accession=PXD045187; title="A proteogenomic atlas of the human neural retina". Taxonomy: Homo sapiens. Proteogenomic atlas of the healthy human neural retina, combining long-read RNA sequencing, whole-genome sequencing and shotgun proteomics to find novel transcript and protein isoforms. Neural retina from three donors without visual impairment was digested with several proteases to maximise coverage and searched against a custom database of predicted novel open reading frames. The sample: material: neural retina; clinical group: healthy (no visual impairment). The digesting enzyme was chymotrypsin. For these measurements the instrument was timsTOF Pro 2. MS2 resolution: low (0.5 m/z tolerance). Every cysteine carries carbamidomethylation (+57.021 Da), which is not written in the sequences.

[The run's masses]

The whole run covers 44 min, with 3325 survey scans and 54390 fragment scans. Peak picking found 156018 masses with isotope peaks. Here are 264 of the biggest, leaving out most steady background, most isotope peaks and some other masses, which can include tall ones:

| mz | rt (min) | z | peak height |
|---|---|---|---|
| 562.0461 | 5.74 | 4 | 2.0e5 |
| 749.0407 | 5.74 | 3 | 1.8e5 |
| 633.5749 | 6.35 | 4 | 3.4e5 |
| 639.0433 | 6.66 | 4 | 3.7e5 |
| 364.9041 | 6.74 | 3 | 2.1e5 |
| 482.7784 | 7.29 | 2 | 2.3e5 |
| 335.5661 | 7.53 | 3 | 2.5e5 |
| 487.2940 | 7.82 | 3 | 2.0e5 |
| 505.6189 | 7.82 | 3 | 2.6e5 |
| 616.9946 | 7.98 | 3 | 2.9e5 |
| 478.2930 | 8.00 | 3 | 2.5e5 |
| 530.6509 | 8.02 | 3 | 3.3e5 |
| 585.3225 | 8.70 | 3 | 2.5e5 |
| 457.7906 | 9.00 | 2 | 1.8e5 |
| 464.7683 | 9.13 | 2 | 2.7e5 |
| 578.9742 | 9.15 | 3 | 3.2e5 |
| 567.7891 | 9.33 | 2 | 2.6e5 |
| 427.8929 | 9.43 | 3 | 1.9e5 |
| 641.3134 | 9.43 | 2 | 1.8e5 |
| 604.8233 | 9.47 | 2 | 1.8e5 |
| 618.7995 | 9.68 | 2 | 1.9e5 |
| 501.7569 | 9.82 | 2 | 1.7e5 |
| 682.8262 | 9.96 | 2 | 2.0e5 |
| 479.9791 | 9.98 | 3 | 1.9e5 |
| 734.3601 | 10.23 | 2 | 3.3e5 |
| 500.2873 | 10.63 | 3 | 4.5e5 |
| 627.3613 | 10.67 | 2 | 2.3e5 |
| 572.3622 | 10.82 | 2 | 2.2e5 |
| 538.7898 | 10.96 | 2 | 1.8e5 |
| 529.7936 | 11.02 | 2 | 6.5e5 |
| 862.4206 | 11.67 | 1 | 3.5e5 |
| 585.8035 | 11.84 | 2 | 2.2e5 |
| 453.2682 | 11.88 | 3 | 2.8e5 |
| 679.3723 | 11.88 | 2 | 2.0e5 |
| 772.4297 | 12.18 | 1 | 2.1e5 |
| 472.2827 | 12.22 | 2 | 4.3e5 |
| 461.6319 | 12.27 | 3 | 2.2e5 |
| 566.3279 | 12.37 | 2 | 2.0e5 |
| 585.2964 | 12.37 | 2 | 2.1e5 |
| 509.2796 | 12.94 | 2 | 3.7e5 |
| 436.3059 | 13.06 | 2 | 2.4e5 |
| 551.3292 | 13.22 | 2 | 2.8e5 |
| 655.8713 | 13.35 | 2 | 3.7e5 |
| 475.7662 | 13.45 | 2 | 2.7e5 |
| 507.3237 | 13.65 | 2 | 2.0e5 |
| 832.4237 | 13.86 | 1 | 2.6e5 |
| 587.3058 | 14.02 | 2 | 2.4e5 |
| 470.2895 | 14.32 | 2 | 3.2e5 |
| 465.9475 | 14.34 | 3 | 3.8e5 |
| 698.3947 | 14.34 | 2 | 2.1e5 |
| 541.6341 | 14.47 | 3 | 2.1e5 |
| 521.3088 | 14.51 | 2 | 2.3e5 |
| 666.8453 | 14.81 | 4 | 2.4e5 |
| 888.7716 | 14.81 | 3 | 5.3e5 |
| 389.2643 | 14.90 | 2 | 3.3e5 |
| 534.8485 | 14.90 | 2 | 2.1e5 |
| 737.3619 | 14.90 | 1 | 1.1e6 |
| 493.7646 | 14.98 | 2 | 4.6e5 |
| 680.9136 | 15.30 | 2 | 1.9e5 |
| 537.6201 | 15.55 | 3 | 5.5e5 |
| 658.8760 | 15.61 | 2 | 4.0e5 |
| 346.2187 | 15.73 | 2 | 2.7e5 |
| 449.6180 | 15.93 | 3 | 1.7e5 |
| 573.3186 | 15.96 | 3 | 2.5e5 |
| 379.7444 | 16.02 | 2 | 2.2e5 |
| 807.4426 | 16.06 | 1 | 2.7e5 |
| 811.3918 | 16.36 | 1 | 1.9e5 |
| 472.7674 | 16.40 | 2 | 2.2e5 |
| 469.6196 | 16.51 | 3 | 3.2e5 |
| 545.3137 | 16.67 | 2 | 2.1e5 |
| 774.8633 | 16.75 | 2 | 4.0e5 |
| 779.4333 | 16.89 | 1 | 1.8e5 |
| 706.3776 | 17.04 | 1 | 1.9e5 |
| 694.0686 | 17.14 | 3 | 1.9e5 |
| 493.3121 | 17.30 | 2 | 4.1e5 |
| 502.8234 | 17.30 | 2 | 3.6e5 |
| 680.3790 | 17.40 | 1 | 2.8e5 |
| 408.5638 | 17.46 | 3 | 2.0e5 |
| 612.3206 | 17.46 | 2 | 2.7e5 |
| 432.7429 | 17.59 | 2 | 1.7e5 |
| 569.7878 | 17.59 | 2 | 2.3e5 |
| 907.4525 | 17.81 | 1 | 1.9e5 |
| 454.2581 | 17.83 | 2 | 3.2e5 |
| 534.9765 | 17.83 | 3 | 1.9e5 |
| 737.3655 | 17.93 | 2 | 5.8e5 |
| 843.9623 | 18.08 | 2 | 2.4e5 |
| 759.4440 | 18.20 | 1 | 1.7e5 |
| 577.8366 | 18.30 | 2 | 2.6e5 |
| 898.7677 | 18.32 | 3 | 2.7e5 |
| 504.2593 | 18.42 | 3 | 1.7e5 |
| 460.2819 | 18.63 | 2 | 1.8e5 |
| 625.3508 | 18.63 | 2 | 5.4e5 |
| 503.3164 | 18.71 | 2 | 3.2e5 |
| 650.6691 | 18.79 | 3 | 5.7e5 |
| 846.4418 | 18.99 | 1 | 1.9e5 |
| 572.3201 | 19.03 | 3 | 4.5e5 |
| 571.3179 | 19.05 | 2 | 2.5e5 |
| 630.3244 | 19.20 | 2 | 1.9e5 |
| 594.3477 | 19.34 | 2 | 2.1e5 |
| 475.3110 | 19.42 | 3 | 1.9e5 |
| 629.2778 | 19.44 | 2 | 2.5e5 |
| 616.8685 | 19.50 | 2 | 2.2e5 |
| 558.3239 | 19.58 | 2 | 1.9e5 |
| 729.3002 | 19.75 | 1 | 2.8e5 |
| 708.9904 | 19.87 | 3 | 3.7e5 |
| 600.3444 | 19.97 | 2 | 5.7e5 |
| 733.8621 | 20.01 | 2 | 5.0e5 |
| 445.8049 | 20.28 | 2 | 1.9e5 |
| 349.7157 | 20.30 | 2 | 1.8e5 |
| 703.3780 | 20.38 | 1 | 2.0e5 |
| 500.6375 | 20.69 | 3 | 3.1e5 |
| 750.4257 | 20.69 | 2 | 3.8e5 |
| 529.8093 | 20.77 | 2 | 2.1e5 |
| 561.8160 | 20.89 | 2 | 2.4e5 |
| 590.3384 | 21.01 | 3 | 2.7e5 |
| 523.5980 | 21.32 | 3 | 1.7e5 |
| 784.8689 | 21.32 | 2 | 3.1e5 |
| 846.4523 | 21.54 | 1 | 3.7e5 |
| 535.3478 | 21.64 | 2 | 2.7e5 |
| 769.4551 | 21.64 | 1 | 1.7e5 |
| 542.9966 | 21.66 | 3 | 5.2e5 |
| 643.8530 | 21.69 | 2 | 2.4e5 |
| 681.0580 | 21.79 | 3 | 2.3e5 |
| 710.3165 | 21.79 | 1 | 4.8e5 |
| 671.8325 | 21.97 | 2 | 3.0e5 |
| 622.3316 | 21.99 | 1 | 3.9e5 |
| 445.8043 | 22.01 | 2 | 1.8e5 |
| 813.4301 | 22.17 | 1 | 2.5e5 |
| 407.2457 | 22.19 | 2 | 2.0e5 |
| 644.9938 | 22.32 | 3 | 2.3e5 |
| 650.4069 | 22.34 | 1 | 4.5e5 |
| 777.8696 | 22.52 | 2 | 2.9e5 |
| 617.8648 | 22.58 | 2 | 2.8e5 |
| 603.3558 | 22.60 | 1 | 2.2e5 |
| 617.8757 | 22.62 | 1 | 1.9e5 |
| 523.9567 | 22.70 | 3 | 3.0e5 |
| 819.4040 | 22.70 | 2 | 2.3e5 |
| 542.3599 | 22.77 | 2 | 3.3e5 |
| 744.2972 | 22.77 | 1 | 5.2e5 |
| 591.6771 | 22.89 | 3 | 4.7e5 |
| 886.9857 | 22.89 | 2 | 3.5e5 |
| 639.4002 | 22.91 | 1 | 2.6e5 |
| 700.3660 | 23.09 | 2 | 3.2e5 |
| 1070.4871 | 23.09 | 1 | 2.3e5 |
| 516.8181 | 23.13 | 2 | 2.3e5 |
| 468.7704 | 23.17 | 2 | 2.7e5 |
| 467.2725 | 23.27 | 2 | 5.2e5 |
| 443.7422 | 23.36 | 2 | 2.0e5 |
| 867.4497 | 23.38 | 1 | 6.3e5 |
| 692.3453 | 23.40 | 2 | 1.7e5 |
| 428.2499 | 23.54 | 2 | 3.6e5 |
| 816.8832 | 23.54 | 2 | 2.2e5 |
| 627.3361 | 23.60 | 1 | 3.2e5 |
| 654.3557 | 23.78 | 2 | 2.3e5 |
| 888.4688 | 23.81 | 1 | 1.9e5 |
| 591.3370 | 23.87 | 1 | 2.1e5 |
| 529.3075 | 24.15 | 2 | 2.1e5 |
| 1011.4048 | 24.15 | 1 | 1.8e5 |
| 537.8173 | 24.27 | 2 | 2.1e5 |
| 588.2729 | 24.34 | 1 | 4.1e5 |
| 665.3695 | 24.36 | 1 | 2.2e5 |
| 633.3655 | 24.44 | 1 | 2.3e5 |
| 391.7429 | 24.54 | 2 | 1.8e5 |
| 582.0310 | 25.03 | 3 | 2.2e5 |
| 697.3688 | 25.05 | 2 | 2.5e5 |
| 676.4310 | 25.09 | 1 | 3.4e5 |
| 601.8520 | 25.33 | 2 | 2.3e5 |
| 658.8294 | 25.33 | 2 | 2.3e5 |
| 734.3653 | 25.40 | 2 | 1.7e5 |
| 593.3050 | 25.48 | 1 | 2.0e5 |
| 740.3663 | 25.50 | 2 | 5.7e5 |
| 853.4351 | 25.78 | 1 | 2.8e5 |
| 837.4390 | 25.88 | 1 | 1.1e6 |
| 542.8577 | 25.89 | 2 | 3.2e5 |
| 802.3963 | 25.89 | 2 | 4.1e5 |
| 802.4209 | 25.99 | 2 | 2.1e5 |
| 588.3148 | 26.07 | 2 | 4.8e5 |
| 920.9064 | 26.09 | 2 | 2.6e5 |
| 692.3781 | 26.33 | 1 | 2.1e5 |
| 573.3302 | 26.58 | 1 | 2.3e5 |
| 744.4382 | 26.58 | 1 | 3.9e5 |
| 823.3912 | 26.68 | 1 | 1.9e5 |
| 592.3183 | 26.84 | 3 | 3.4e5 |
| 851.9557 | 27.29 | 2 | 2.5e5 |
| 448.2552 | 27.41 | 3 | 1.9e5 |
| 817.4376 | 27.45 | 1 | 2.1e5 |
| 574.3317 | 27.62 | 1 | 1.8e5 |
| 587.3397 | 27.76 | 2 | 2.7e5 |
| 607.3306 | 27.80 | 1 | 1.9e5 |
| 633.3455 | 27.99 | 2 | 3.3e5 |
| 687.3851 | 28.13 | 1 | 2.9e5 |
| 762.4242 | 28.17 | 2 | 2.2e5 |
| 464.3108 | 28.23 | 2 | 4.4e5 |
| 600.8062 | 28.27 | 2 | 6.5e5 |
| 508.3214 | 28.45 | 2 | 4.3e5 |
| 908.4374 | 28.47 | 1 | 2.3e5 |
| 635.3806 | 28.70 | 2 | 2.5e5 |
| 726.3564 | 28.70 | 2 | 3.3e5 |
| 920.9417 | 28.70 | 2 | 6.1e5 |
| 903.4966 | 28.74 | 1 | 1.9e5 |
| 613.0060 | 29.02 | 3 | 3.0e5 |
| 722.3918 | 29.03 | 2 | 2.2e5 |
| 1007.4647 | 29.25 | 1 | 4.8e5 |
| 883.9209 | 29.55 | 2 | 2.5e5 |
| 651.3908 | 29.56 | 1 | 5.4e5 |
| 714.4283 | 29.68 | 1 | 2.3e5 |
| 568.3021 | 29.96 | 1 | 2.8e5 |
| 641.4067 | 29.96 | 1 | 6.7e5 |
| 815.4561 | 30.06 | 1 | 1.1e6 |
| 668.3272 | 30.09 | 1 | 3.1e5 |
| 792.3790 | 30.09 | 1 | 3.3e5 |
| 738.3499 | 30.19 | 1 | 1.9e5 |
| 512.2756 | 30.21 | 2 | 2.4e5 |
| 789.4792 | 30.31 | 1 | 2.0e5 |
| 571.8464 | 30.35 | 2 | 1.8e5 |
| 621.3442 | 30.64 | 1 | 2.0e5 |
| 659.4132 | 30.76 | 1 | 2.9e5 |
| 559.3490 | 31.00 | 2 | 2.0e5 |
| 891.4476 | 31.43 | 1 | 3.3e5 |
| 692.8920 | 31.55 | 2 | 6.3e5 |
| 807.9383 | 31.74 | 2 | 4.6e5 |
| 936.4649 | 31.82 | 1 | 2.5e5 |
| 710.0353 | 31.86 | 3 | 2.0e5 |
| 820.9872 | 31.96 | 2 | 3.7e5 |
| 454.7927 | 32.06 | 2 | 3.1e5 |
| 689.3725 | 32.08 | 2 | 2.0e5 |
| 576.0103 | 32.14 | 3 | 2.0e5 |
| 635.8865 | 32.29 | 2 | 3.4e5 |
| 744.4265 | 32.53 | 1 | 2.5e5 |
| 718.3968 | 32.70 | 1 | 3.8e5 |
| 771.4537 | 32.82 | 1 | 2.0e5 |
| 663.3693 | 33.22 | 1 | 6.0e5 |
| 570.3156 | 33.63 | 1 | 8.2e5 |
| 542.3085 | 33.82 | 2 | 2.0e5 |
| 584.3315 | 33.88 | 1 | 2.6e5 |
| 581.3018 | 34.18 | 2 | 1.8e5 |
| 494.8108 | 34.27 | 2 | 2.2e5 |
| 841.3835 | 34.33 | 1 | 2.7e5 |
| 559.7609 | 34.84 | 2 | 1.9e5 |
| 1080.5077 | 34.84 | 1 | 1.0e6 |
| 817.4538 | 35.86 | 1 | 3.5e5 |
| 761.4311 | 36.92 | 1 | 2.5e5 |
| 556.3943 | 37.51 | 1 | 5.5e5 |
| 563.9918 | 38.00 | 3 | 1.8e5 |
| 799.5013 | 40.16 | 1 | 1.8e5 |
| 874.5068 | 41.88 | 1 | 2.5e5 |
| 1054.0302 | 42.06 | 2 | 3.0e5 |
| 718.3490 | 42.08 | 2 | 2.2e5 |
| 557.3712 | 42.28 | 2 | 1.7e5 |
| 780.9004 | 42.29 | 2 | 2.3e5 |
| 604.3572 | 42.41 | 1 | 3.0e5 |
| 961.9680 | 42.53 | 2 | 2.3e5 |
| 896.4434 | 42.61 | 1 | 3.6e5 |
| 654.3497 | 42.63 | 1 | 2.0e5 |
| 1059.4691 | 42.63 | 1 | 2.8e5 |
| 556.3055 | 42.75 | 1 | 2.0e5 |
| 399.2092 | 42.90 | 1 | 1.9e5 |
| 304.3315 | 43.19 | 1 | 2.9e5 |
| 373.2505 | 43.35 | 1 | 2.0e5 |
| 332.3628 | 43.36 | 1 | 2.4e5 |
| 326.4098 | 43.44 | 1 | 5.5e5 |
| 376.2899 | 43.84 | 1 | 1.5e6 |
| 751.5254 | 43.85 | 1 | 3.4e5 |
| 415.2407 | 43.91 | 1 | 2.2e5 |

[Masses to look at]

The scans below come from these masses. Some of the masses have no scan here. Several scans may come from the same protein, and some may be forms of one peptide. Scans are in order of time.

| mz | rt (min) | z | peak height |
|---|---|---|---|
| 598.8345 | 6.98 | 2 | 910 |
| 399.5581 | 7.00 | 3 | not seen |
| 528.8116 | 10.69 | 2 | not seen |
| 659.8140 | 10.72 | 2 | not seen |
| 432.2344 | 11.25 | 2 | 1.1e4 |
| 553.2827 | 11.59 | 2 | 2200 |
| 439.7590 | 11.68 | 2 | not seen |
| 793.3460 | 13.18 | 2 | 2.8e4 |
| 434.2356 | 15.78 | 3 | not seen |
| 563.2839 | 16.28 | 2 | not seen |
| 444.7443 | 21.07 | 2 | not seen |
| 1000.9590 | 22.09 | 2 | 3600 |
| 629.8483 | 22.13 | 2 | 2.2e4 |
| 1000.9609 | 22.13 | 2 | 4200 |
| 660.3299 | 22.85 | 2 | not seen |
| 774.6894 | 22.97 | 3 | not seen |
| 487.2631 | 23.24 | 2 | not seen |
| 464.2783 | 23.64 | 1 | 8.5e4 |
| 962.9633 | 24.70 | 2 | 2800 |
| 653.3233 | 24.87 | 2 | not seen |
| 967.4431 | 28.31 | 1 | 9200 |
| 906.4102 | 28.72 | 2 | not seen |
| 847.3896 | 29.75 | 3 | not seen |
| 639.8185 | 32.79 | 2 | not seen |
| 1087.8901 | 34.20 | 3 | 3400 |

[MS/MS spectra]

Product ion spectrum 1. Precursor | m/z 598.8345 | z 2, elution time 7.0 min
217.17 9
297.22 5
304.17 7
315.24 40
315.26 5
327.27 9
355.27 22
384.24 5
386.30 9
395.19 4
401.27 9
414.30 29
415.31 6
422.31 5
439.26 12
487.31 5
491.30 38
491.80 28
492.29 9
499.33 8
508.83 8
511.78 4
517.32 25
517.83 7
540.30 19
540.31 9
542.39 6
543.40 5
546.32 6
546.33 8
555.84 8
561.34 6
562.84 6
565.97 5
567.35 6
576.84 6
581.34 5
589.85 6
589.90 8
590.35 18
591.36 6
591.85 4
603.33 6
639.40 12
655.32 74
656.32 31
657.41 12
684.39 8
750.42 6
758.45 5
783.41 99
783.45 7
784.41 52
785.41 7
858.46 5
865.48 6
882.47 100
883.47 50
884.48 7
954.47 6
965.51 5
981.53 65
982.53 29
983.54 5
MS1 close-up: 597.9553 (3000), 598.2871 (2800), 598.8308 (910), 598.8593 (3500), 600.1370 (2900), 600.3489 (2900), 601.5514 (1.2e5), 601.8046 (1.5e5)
Proposed peptide: SKVVKDTTRY (99%)
From: V-type proton ATPase subunit E 1 (ATP6V1E1, P36543)
Fragment matches: 297.22: b3-H2O; 315.24: b3; 386.30: a4; 414.30: b4; 415.31: b4 M+1; 422.31: y3-NH3; 439.26: y3; 491.30: y8++; 540.30: y4; 542.39: b5; 546.33: y9-H2O++; 589.90: parent-H2O++; 639.40: b6-H2O; 655.32: y5; 656.32: y5 M+1; 657.41: b6; 758.45: b7; 783.41: y6; 865.48: y7-NH3; 882.47: y7; 883.47: y7 M+1; 981.53: y8; 982.53: y8 M+1

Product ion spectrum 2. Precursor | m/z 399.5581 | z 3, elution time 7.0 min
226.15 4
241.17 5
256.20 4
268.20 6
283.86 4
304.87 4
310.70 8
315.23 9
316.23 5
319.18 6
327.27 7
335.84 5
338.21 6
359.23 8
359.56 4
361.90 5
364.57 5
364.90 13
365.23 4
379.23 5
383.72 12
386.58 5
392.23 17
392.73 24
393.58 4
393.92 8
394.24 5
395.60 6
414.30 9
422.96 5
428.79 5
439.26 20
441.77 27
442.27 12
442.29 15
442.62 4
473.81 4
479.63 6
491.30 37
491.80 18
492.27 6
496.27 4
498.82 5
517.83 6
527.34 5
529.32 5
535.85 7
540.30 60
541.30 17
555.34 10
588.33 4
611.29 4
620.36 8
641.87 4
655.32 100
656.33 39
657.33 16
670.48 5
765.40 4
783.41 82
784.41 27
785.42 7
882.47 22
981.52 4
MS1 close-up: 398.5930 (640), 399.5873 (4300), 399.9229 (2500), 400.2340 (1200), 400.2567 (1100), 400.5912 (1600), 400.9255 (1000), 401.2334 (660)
The same neutral mass as scan 1, at another charge and at about the same time. Shared peaks include scan 1's b4, y3, y4, y5, y6, y7, y8 and y8++.
Proposed peptide: SKVVKDTTRY (99%)
From: V-type proton ATPase subunit E 1 (ATP6V1E1, P36543)
Fragment matches: 315.23: b3; 338.21: y2; 392.23: y6++; 414.30: b4; 439.26: y3; 441.77: y7++; 491.30: y8++; 540.30: y4; 541.30: y4 M+1; 555.34: y9++; 655.32: y5; 656.33: y5 M+1; 765.40: y6-H2O; 783.41: y6; 784.41: y6 M+1; 882.47: y7; 981.52: y8

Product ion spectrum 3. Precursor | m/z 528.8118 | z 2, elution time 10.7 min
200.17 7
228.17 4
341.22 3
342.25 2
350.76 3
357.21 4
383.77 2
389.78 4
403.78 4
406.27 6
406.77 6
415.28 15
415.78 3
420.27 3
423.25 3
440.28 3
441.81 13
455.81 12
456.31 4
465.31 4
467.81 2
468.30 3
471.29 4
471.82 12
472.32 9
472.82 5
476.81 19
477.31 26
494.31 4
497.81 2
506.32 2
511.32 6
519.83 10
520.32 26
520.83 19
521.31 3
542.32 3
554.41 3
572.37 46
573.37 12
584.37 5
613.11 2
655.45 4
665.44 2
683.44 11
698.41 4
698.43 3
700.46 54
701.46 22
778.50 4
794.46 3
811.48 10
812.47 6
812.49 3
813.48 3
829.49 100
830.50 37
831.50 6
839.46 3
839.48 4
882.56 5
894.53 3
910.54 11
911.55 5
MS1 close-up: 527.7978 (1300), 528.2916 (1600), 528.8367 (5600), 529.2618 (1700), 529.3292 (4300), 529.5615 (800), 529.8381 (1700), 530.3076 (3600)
Proposed peptide: NIEKGRLVQ (99%)
From: V-type proton ATPase subunit E 1 (ATP6V1E1, P36543) (or a close relative)
Fragment matches: 200.17: a2; 341.22: y3-H2O; 350.76: y6++; 357.21: b3; 415.28: y7++; 455.81: b8++; 468.30: b4-NH3; 471.82: y8++; 519.83: parent-H2O++; 542.32: b5; 572.37: y5; 573.37: y5 M+1; 683.44: y6-NH3; 698.41: b6; 700.46: y6; 701.46: y6 M+1; 794.46: b7-NH3; 811.48: b7; 829.49: y7; 830.50: y7 M+1; 882.56: a8; 910.54: b8; 911.55: b8 M+1

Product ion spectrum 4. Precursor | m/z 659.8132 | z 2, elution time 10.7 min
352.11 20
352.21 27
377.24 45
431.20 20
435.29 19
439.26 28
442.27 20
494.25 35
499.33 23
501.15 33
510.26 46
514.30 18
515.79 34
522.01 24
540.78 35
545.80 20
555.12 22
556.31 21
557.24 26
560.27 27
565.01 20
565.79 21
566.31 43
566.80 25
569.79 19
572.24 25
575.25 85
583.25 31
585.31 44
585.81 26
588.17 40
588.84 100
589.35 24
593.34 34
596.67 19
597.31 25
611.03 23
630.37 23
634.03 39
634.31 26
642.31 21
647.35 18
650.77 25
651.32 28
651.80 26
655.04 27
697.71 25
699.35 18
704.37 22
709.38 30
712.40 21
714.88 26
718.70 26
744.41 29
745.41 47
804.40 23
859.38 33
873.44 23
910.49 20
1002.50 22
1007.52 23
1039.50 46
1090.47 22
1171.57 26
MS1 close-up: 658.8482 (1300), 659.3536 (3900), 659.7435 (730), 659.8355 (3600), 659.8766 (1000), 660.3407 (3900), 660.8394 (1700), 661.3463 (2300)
Proposed peptide: STQEEEQLRAQ (45%); VEVNGQVFEGSGP (5%); something unlisted (50%)
From: Phytanoyl-CoA dioxygenase domain-containing protein 1 (PHYHD1, Q5SRE7), if the peptide is right
Fragment matches for the leading candidate: 557.24: b5-H2O; 565.79: y9++; 575.25: b5; 650.77: parent-H2O++; 704.37: b6; 744.41: y6; 873.44: y7; 1002.50: y8

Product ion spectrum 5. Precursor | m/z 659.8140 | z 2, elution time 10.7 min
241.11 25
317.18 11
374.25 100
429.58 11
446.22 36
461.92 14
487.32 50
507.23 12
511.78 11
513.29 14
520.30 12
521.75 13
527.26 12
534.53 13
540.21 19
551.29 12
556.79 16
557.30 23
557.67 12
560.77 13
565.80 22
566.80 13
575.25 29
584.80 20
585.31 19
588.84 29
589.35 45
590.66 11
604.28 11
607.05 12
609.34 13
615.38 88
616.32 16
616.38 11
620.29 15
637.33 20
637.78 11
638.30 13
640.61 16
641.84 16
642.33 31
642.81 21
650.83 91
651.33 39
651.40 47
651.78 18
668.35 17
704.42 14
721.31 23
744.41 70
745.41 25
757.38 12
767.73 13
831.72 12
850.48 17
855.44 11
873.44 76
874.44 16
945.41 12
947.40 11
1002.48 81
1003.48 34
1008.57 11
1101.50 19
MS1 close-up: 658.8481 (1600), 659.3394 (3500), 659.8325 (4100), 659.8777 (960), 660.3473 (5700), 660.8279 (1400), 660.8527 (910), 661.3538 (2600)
Proposed peptide: STQEEEQLRAQ (99%)
From: Phytanoyl-CoA dioxygenase domain-containing protein 1 (PHYHD1, Q5SRE7)
Fragment matches: 317.18: b3; 374.25: y3; 446.22: b4; 487.32: y4; 565.80: y9++; 575.25: b5; 615.38: y5; 616.32: y5 M+1; 650.83: parent-H2O++; 704.42: b6; 744.41: y6; 745.41: y6 M+1; 855.44: y7-H2O; 873.44: y7; 874.44: y7 M+1; 945.41: b8; 1002.48: y8; 1003.48: y8 M+1; 1101.50: b9

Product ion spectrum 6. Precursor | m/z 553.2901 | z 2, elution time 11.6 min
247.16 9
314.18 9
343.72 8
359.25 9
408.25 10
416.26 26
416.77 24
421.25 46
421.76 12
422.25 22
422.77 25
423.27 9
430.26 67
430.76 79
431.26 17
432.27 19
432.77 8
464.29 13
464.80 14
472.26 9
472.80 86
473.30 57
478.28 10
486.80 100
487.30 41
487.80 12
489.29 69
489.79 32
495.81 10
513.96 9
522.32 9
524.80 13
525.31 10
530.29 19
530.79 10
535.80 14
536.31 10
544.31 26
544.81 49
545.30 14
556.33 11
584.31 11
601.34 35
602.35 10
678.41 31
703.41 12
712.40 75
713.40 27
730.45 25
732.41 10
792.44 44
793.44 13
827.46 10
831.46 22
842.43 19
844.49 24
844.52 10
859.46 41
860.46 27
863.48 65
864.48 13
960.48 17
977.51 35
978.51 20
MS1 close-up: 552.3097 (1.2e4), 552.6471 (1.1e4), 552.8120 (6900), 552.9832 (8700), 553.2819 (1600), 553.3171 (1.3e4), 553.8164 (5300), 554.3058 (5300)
Proposed peptide: GANANRKFLD (99%)
From: V-type proton ATPase subunit E 1 (ATP6V1E1, P36543)
Fragment matches: 247.16: y2; 314.18: b4; 430.26: b8++; 432.27: y7++; 486.80: b9++; 489.29: y8++; 522.32: y4; 524.80: y9++; 544.31: parent-H2O++; 556.33: a6; 584.31: b6; 678.41: y5; 712.40: b7; 713.40: b7 M+1; 792.44: y6; 793.44: y6 M+1; 842.43: b8-NH3; 859.46: b8; 860.46: b8 M+1; 863.48: y7; 864.48: y7 M+1; 960.48: y8-NH3; 977.51: y8; 978.51: y8 M+1

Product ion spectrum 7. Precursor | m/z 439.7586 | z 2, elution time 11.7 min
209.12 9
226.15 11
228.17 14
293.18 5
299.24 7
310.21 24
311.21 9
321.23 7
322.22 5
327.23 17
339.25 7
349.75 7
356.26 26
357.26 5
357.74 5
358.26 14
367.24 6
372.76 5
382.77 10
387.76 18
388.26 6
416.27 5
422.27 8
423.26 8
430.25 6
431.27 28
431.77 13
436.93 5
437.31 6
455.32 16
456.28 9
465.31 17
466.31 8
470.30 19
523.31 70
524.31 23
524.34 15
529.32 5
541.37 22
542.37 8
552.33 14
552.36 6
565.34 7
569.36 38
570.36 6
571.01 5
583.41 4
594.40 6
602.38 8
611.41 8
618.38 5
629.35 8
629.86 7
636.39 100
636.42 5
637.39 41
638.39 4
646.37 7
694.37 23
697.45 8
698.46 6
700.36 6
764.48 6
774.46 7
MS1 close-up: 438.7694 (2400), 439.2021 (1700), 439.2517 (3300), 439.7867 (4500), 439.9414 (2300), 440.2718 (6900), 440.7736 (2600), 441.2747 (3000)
Proposed peptide: NKLGGVKY (99%)
From: Copper transport protein ATOX1 (ATOX1, O00244)
Fragment matches: 226.15: b2-NH3; 293.18: y2-NH3; 310.21: y2; 339.25: b3-NH3; 356.26: b3; 357.26: b3 M+1; 382.77: y7++; 466.31: y4; 470.30: b5; 523.31: y5; 524.31: y5 M+1; 541.37: a6; 552.33: b6-NH3; 569.36: b6; 570.36: b6 M+1; 618.38: y6-H2O; 636.39: y6; 697.45: b7; 764.48: y7

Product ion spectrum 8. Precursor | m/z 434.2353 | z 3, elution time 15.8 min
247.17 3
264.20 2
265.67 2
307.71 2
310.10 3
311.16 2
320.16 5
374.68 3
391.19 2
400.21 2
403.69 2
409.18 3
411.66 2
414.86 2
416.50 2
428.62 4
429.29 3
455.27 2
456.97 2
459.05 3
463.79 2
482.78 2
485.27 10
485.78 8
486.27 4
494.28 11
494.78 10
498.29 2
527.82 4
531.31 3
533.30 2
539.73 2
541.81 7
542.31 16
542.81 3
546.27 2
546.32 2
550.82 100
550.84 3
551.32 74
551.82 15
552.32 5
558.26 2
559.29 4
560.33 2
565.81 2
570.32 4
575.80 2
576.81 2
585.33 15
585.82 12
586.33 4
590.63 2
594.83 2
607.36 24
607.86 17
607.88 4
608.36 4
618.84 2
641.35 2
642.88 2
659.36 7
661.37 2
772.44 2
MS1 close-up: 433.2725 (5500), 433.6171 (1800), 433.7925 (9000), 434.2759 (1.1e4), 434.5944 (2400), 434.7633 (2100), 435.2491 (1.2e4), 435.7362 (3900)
Proposed peptide: SIGRDIQRQDL (99%)
From: COP9 signalosome complex subunit 7a (COPS7A, Q9UBW8)
Fragment matches: 247.17: y2; 531.31: y4; 550.82: y9++; 585.33: b10++; 607.36: y10++; 659.36: y5; 772.44: y6

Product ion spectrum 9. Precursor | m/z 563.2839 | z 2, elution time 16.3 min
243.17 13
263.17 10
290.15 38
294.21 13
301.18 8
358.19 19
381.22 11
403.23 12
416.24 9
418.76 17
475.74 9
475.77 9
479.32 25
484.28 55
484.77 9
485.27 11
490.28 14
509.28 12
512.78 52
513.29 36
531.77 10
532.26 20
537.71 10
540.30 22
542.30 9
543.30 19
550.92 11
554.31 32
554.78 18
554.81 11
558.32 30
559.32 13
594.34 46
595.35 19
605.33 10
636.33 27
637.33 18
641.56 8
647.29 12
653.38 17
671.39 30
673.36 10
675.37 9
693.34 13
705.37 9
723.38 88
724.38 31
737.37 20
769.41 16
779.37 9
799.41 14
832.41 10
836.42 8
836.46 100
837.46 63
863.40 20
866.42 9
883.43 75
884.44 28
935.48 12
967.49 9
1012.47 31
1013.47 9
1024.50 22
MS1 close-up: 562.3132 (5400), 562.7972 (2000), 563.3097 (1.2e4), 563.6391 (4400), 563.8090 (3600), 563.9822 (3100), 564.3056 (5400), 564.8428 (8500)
Proposed peptide: TGMLEDGKKF (99%)
From: Peptidyl-prolyl cis-trans isomerase FKBP1A (FKBP1A, P62942) (or a close relative)
Fragment matches: 290.15: b3; 294.21: y2; 403.23: b4; 418.76: y7++; 479.32: y4; 484.28: y8++; 512.78: y9++; 532.26: b5; 554.31: parent-H2O++; 594.34: y5; 595.35: y5 M+1; 647.29: b6; 705.37: y6-H2O; 723.38: y6; 724.38: y6 M+1; 832.41: b8; 836.46: y7; 837.46: y7 M+1; 967.49: y8; 1024.50: y9

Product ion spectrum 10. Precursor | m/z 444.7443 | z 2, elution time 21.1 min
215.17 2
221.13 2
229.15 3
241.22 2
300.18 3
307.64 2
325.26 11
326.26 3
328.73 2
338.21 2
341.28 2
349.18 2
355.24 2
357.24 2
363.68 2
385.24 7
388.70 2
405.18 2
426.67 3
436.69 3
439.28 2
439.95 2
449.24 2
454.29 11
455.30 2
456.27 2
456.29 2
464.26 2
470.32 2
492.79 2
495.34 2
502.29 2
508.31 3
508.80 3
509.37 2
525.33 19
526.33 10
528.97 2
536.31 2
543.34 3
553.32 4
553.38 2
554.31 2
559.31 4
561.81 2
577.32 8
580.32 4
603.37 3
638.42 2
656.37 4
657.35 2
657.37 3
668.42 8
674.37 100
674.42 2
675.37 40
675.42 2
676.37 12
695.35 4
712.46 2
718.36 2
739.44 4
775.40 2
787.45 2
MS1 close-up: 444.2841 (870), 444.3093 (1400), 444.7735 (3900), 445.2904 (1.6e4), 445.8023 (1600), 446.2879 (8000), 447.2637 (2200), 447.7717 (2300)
Proposed peptide: TLPKVEAM (70%); TLPKEAVM (30%)
From: X-ray repair cross-complementing protein 6 (XRCC6, P12956), if the peptide is right
Fragment matches for the leading candidate: 215.17: b2; 449.24: y4; 559.31: y5-H2O; 577.32: y5; 656.37: y6-H2O; 668.42: b6; 674.37: y6; 739.44: b7

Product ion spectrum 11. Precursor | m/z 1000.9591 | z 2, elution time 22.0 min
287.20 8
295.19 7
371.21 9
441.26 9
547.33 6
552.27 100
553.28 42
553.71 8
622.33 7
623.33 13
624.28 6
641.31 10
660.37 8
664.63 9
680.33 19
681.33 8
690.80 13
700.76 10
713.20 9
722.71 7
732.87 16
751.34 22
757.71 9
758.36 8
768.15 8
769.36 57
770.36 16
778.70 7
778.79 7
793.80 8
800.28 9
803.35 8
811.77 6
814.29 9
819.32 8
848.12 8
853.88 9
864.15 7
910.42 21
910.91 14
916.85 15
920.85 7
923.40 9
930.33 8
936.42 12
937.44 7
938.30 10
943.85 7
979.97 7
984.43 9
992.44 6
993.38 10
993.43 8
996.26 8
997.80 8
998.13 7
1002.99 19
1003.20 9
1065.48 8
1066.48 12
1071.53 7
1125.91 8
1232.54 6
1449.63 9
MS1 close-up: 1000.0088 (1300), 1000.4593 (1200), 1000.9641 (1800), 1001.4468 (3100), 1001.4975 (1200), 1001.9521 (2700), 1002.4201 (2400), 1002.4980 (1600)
Proposed peptide: QEPQGTQPAQQQQPCLY (90%)
From: Coiled-coil-helix-coiled-coil-helix domain-containing protein 2 (CHCHD2, Q9Y6H1)
Fragment matches: 295.19: y2; 552.27: y4; 553.28: y4 M+1; 623.33: b6-H2O; 641.31: b6; 680.33: y5; 681.33: y5 M+1; 751.34: b7-H2O; 769.36: b7; 770.36: b7 M+1; 936.42: y7; 937.44: b9; 1065.48: b10; 1232.54: y10; 1449.63: b13

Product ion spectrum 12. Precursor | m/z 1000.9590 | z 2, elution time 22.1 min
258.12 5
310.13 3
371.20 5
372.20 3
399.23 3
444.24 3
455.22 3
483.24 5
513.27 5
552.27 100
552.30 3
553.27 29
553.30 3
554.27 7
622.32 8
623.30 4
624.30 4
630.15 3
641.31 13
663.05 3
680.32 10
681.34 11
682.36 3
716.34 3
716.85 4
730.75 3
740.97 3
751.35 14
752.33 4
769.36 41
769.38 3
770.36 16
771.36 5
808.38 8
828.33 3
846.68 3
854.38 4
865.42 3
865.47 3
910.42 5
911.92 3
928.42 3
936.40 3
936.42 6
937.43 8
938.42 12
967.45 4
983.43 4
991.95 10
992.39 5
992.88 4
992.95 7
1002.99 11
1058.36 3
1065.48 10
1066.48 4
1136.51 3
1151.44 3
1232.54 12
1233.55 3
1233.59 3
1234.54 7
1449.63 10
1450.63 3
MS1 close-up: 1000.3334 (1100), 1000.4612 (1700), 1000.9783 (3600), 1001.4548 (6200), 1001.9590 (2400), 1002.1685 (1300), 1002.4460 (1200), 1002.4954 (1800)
The same precursor as scan 11 and at about the same time. Recurring here: that scan's b7, b9, b10, b13, y4, y5, y7 and y10.
Proposed peptide: QEPQGTQPAQQQQPCLY (99%)
From: Coiled-coil-helix-coiled-coil-helix domain-containing protein 2 (CHCHD2, Q9Y6H1)
Fragment matches: 258.12: b2; 483.24: b4; 552.27: y4; 641.31: b6; 680.32: y5; 751.35: b7-H2O; 769.36: b7; 808.38: y6; 936.42: y7; 937.43: b9; 991.95: parent-H2O++; 1065.48: b10; 1066.48: b10 M+1; 1232.54: y10; 1233.55: y10 M+1; 1449.63: b13; 1450.63: b13 M+1

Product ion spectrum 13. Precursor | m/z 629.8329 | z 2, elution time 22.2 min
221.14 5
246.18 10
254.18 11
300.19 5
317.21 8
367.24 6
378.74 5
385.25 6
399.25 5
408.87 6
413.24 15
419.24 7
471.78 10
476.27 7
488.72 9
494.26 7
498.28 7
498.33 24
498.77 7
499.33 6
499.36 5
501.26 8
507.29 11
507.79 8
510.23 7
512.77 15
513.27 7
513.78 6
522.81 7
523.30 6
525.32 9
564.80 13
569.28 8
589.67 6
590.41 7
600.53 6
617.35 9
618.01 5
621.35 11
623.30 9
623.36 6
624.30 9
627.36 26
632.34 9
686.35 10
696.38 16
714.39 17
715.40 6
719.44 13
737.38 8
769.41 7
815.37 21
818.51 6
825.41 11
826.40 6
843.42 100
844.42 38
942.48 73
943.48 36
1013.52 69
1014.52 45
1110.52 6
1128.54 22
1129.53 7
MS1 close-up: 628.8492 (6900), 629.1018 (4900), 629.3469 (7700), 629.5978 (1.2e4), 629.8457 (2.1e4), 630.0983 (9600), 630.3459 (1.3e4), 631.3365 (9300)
Proposed peptide: KQQIESEVANL (99%)
From: COP9 signalosome complex subunit 7a (COPS7A, Q9UBW8)
Fragment matches: 246.18: y2; 300.19: y3-NH3; 317.21: y3; 367.24: b3-H2O; 385.25: b3; 399.25: y4-NH3; 471.78: b8++; 498.33: b4; 507.29: b9++; 627.36: b5; 632.34: y6; 686.35: a6; 696.38: b6-H2O; 714.39: b6; 715.40: b6 M+1; 825.41: b7-H2O; 843.42: b7; 844.42: b7 M+1; 942.48: b8; 943.48: b8 M+1; 1013.52: b9; 1014.52: b9 M+1; 1110.52: b10-NH3

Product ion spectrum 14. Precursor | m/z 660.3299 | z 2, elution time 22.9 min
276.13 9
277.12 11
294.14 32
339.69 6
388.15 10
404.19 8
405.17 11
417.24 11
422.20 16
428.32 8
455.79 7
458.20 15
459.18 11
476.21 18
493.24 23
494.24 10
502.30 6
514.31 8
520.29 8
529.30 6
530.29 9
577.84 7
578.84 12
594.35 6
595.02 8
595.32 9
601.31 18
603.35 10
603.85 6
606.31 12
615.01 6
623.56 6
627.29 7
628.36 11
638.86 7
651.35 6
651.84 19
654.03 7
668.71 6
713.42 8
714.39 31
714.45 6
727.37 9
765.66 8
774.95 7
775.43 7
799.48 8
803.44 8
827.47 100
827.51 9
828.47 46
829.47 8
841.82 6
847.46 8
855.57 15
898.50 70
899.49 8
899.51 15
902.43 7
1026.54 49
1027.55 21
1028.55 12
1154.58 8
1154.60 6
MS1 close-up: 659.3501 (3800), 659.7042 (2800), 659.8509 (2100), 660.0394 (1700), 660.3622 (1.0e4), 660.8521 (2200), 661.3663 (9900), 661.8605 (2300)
Proposed peptide: ESRLDLIAQQM[Oxidation] (99%)
From: V-type proton ATPase subunit E 1 (ATP6V1E1, P36543)
Fragment matches: 276.13: y2-H2O; 277.12: y2-NH3; 294.14: y2; 404.19: y3-H2O; 405.17: y3-NH3; 422.20: y3; 458.20: a4; 476.21: y4-NH3; 493.24: y4; 494.24: y4 M+1; 577.84: b10++; 601.31: b5; 606.31: y5; 651.35: parent-H2O++; 714.39: b6; 799.48: a7; 827.47: b7; 898.50: b8; 899.49: b8 M+1; 1026.54: b9; 1027.55: b9 M+1; 1154.58: b10

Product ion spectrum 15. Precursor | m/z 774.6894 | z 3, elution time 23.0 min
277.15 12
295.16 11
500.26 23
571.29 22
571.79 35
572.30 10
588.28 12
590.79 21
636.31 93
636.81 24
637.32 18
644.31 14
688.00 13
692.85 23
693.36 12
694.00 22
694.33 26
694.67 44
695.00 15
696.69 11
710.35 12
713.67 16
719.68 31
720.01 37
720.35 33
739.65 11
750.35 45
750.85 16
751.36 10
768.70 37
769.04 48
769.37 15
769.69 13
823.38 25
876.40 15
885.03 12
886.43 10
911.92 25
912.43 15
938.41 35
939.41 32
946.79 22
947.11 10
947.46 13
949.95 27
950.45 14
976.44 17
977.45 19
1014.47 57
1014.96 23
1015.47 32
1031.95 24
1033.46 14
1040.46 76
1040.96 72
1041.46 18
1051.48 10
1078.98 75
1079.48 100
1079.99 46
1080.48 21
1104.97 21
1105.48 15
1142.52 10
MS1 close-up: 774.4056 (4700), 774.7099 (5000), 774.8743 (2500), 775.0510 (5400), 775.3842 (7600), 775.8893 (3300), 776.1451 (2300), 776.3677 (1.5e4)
Proposed peptide: IEQEANEKAEEIDAKAEEEF (99%)
From: V-type proton ATPase subunit E 1 (ATP6V1E1, P36543) (or a close relative)
Fragment matches: 277.15: y2-H2O; 295.16: y2; 500.26: b4; 571.29: b5; 571.79: b10++; 590.79: y10++ or b16+++; 636.31: b11++; 692.85: b12++; 694.33: y18+++; 720.01: b19+++; 750.35: b13++; 769.04: parent-H2O+++; 823.38: y7; 876.40: y15++ or b16-H2O++; 911.92: y16++; 938.41: y8; 949.95: b17++; 976.44: y17++; 1014.47: b18++; 1033.46: y9-H2O; 1040.46: y18++; 1051.48: y9; 1079.48: b19++; 1104.97: y19++; 1142.52: b10

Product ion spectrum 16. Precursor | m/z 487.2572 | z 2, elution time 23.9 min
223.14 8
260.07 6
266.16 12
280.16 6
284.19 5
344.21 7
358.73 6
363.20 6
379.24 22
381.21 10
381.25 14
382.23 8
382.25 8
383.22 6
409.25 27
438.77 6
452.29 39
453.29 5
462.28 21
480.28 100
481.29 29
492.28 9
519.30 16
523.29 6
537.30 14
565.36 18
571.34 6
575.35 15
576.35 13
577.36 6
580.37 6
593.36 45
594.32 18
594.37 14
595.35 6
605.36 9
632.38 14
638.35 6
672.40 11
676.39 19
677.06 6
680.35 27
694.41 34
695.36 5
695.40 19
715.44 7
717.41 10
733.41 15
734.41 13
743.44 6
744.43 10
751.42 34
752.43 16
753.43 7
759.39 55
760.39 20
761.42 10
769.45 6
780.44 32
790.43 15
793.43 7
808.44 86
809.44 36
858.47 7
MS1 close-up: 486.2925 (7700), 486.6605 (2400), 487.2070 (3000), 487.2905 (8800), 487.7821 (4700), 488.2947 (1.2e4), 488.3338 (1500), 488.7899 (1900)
Proposed peptide: TLGHAITGGF (99%)
From: Coiled-coil-helix-coiled-coil-helix domain-containing protein 2 (CHCHD2, Q9Y6H1)
Fragment matches: 223.14: y2; 280.16: y3; 363.20: y4-H2O; 381.21: y4; 409.25: b4; 462.28: b5-H2O; 480.28: b5; 481.29: b5 M+1; 565.36: y6; 575.35: b6-H2O; 593.36: b6; 594.32: b6 M+1; 676.39: b7-H2O; 694.41: b7; 695.36: b7 M+1; 733.41: b8-H2O; 751.42: b8; 752.43: b8 M+1; 759.39: y8; 760.39: y8 M+1; 790.43: b9-H2O; 808.44: b9; 809.44: b9 M+1

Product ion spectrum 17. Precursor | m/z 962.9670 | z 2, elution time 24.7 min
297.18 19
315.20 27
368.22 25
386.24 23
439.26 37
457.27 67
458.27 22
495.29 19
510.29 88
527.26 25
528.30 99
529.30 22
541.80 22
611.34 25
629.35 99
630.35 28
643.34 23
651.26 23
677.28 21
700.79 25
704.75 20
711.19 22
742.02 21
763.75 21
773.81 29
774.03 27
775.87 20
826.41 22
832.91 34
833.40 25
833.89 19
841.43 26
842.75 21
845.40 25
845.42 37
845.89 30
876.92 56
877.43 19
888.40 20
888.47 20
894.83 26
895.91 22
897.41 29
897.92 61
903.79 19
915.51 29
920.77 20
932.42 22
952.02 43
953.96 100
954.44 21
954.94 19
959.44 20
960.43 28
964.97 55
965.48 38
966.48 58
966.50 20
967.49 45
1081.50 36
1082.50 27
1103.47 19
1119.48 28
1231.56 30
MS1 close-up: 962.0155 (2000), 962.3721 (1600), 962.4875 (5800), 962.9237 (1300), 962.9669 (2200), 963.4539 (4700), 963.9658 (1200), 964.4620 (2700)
Proposed peptide: TAAAAAATSQDPEQHLTEL (99%)
From: COP9 signalosome complex subunit 7a (COPS7A, Q9UBW8)
Fragment matches: 297.18: b4-H2O; 315.20: b4; 368.22: b5-H2O; 386.24: b5; 439.26: b6-H2O; 457.27: b6; 458.27: b6 M+1; 510.29: b7-H2O; 528.30: b7; 529.30: b7 M+1; 611.34: b8-H2O; 629.35: b8; 630.35: b8 M+1; 826.41: b10-H2O; 841.43: y16++; 876.92: y17++; 953.96: parent-H2O++; 959.44: b11; 966.48: y8; 1081.50: y9; 1082.50: y9 M+1

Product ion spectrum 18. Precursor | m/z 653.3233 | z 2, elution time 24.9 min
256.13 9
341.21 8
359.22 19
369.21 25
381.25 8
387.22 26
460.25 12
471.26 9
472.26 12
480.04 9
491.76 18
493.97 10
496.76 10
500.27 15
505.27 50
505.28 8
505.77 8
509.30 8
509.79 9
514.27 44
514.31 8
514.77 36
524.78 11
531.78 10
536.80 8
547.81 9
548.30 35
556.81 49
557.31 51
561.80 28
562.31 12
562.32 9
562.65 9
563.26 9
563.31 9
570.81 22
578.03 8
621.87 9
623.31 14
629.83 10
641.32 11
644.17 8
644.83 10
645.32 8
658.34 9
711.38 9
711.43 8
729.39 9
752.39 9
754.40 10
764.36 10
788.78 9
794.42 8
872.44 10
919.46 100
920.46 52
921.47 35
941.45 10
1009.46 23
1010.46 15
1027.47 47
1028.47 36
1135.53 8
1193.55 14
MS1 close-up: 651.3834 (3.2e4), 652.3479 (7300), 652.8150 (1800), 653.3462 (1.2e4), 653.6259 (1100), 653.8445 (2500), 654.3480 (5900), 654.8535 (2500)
Proposed peptide: LGSEPARDNSLF (99%)
From: Phytanoyl-CoA dioxygenase domain-containing protein 1 (PHYHD1, Q5SRE7)
Fragment matches: 359.22: a4; 369.21: b4-H2O; 387.22: b4; 460.25: y8++; 480.04: y4; 514.27: b10++; 524.78: y9++; 644.17: parent-H2O++; 711.38: b7; 919.46: y8; 920.46: y8 M+1; 1009.46: b10-H2O; 1027.47: b10; 1028.47: b10 M+1; 1135.53: y10

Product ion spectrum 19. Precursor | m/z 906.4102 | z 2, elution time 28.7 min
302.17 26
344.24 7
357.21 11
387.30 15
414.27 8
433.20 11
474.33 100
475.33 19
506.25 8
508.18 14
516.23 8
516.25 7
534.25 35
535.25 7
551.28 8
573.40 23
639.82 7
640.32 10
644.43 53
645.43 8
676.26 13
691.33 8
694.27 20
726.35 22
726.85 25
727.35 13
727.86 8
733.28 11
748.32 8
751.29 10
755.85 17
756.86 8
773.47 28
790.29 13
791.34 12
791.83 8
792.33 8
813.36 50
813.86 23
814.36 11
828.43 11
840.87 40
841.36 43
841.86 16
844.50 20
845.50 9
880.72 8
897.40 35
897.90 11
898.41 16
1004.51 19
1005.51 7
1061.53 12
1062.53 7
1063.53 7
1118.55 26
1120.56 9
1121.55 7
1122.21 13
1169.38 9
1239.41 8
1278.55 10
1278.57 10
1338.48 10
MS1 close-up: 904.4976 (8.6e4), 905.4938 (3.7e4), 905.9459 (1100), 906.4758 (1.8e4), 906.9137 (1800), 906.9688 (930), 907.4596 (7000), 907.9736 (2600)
Proposed peptide: SVDMTCGGCAEAVSRVL (99%)
From: Copper transport protein ATOX1 (ATOX1, O00244)
Fragment matches: 302.17: b3; 387.30: y3; 433.20: b4; 474.33: y4; 475.33: y4 M+1; 506.25: a5; 516.23: b5-H2O; 534.25: b5; 535.25: b5 M+1; 573.40: y5; 639.82: y12++; 644.43: y6; 645.43: y6 M+1; 676.26: b6-H2O; 694.27: b6; 733.28: b7-H2O; 751.29: b7; 755.85: y14++; 773.47: y7; 790.29: b8-H2O; 813.36: y15++; 840.87: b16++; 844.50: y8; 845.50: y8 M+1; 897.40: parent-H2O++; 1004.51: y9; 1005.51: y9 M+1; 1061.53: y10; 1062.53: y10 M+1; 1118.55: y11; 1239.41: b12; 1278.57: y12; 1338.48: b13

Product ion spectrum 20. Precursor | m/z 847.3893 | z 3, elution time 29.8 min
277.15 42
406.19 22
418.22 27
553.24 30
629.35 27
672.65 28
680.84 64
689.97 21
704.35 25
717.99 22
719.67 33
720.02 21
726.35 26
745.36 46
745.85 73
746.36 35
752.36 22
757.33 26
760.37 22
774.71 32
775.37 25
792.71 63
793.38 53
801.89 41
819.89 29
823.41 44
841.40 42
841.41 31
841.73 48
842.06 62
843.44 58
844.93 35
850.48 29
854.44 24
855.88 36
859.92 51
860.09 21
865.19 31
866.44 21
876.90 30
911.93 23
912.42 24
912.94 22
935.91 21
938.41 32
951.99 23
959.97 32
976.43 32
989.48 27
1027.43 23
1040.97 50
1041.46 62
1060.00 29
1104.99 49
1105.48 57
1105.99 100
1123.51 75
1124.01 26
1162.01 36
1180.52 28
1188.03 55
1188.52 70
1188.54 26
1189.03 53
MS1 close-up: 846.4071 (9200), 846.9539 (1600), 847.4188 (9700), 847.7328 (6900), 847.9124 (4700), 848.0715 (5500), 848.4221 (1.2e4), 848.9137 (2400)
Compared with scan 15, the neutral mass is about 218.10 Da heavier. Recurring here: scan 15's y7, y8 and y17++. Moved by the same mass, divided by the ion's charge: that scan's b10++ to 680.84 (b12++ here), b11++ to 745.36 (b13++ here), b12++ to 801.89 (b14++ here), b18++ to 1123.51 (b20++ here), b19++ to 1188.52 (b21++ here).
Proposed peptide: AFIEQEANEKAEEIDAKAEEEF (99%)
From: V-type proton ATPase subunit E 1 (ATP6V1E1, P36543) (or a close relative)
Fragment matches: 406.19: y3-H2O; 553.24: y4; 680.84: b12++; 745.36: b13++; 752.36: y6; 801.89: b14++; 823.41: y7; 841.73: parent-H2O+++; 850.48: b15-H2O++; 912.42: y16++; 938.41: y8; 976.43: y17++; 1040.97: y18++; 1105.48: y19++; 1123.51: b20++; 1162.01: y20++; 1180.52: y10; 1188.52: b21++

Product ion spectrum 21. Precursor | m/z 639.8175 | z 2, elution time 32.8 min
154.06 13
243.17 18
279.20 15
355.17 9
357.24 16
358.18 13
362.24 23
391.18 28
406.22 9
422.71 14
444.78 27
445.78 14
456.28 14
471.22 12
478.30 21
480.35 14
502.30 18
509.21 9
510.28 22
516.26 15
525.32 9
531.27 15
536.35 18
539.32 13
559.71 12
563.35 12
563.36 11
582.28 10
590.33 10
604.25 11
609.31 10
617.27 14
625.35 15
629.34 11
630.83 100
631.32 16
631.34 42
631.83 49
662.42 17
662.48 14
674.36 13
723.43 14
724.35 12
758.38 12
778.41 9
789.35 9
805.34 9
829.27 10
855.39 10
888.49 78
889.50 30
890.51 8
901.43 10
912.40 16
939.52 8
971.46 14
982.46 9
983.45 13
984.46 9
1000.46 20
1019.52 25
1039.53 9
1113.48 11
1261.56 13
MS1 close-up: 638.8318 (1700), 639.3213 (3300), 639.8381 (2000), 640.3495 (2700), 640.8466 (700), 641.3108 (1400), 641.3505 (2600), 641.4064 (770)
Proposed peptide: QMMPEVRGALF (99%)
From: V-type proton ATPase subunit E 1 (ATP6V1E1, P36543)
Fragment matches: 243.17: b2-NH3; 279.20: y2; 391.18: b3; 444.78: y8++; 471.22: b4-NH3; 510.28: y9++; 563.35: y5; 617.27: b5; 630.83: parent-H2O++; 662.42: y6; 855.39: b7-NH3; 888.49: y8; 889.50: y8 M+1; 901.43: a8; 912.40: b8-NH3; 982.46: b9-H2O; 983.45: b9-NH3; 984.46: b9-NH3 M+1; 1000.46: b9; 1019.52: y9; 1113.48: b10

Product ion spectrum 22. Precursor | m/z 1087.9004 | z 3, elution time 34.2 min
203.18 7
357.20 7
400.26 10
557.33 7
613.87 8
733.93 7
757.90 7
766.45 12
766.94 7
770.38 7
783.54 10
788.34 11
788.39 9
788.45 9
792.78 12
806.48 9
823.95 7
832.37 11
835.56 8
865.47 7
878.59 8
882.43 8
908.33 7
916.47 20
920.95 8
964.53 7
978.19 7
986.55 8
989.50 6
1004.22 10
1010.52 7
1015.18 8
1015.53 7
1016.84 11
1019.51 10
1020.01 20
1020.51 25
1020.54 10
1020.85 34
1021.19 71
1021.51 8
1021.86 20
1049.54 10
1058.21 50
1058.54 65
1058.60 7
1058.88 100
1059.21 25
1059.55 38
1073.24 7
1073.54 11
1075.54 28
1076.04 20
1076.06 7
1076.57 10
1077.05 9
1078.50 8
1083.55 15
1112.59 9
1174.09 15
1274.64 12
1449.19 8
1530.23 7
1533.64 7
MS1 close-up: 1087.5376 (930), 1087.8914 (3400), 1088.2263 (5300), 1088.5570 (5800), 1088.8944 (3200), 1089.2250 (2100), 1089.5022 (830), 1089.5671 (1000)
Proposed peptide: no peptide assigned

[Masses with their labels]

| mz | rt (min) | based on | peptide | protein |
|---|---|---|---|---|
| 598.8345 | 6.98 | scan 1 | SKVVKDTTRY | ATP6V1E1 |
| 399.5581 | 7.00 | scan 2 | SKVVKDTTRY | ATP6V1E1 |
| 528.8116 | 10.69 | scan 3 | NIEKGRLVQ | ATP6V1E1 (or a close relative) |
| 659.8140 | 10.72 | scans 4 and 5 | STQEEEQLRAQ | PHYHD1 |
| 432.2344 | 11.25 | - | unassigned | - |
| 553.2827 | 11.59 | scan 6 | GANANRKFLD | ATP6V1E1 |
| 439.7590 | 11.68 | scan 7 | NKLGGVKY | ATOX1 |
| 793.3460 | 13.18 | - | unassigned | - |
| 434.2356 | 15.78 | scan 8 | SIGRDIQRQDL | COPS7A |
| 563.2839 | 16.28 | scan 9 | TGMLEDGKKF | FKBP1A (or a close relative) |
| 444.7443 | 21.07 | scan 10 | TLPKVEAM (uncertain) | XRCC6, if the peptide is right |
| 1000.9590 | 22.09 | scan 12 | QEPQGTQPAQQQQPCLY | CHCHD2 |
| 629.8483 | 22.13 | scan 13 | KQQIESEVANL | COPS7A |
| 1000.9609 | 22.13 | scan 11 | QEPQGTQPAQQQQPCLY | CHCHD2 |
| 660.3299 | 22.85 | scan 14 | ESRLDLIAQQM[Oxidation] | ATP6V1E1 |
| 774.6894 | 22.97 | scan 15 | IEQEANEKAEEIDAKAEEEF | ATP6V1E1 (or a close relative) |
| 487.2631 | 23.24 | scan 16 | TLGHAITGGF | CHCHD2 |
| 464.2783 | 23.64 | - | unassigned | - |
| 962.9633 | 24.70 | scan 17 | TAAAAAATSQDPEQHLTEL | COPS7A |
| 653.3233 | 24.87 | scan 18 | LGSEPARDNSLF | PHYHD1 |
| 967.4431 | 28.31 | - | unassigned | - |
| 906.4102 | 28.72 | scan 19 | SVDMTCGGCAEAVSRVL | ATOX1 |
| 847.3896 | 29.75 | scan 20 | AFIEQEANEKAEEIDAKAEEEF | ATP6V1E1 (or a close relative) |
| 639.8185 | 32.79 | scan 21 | QMMPEVRGALF | ATP6V1E1 |
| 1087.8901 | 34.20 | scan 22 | unassigned | - |

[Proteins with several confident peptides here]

- Scans 1, 2, 3, 6, 14, 15, 20 and 21: 7 peptides of V-type proton ATPase subunit E 1 (ATP6V1E1, P36543). These scans cover residues 17-47, 103-112 and 197-226 of its 226 residues. 3 of the peptides could also come from a close relative.
- Scans 5 and 18: 2 peptides of Phytanoyl-CoA dioxygenase domain-containing protein 1 (PHYHD1, Q5SRE7). These scans cover residues 54-64 and 216-227 of its 291 residues. Scan 4 may belong here too.
- Scans 7 and 19: 2 peptides of Copper transport protein ATOX1 (ATOX1, O00244). These scans cover residues 7-31 of its 68 residues.
- Scans 8, 13 and 17: 3 peptides of COP9 signalosome complex subunit 7a (COPS7A, Q9UBW8). These scans cover residues 157-167, 206-216 and 224-242 of its 275 residues.
- Scans 11, 12 and 16: 2 peptides of Coiled-coil-helix-coiled-coil-helix domain-containing protein 2 (CHCHD2, Q9Y6H1). These scans cover residues 75-84 and 100-116 of its 151 residues.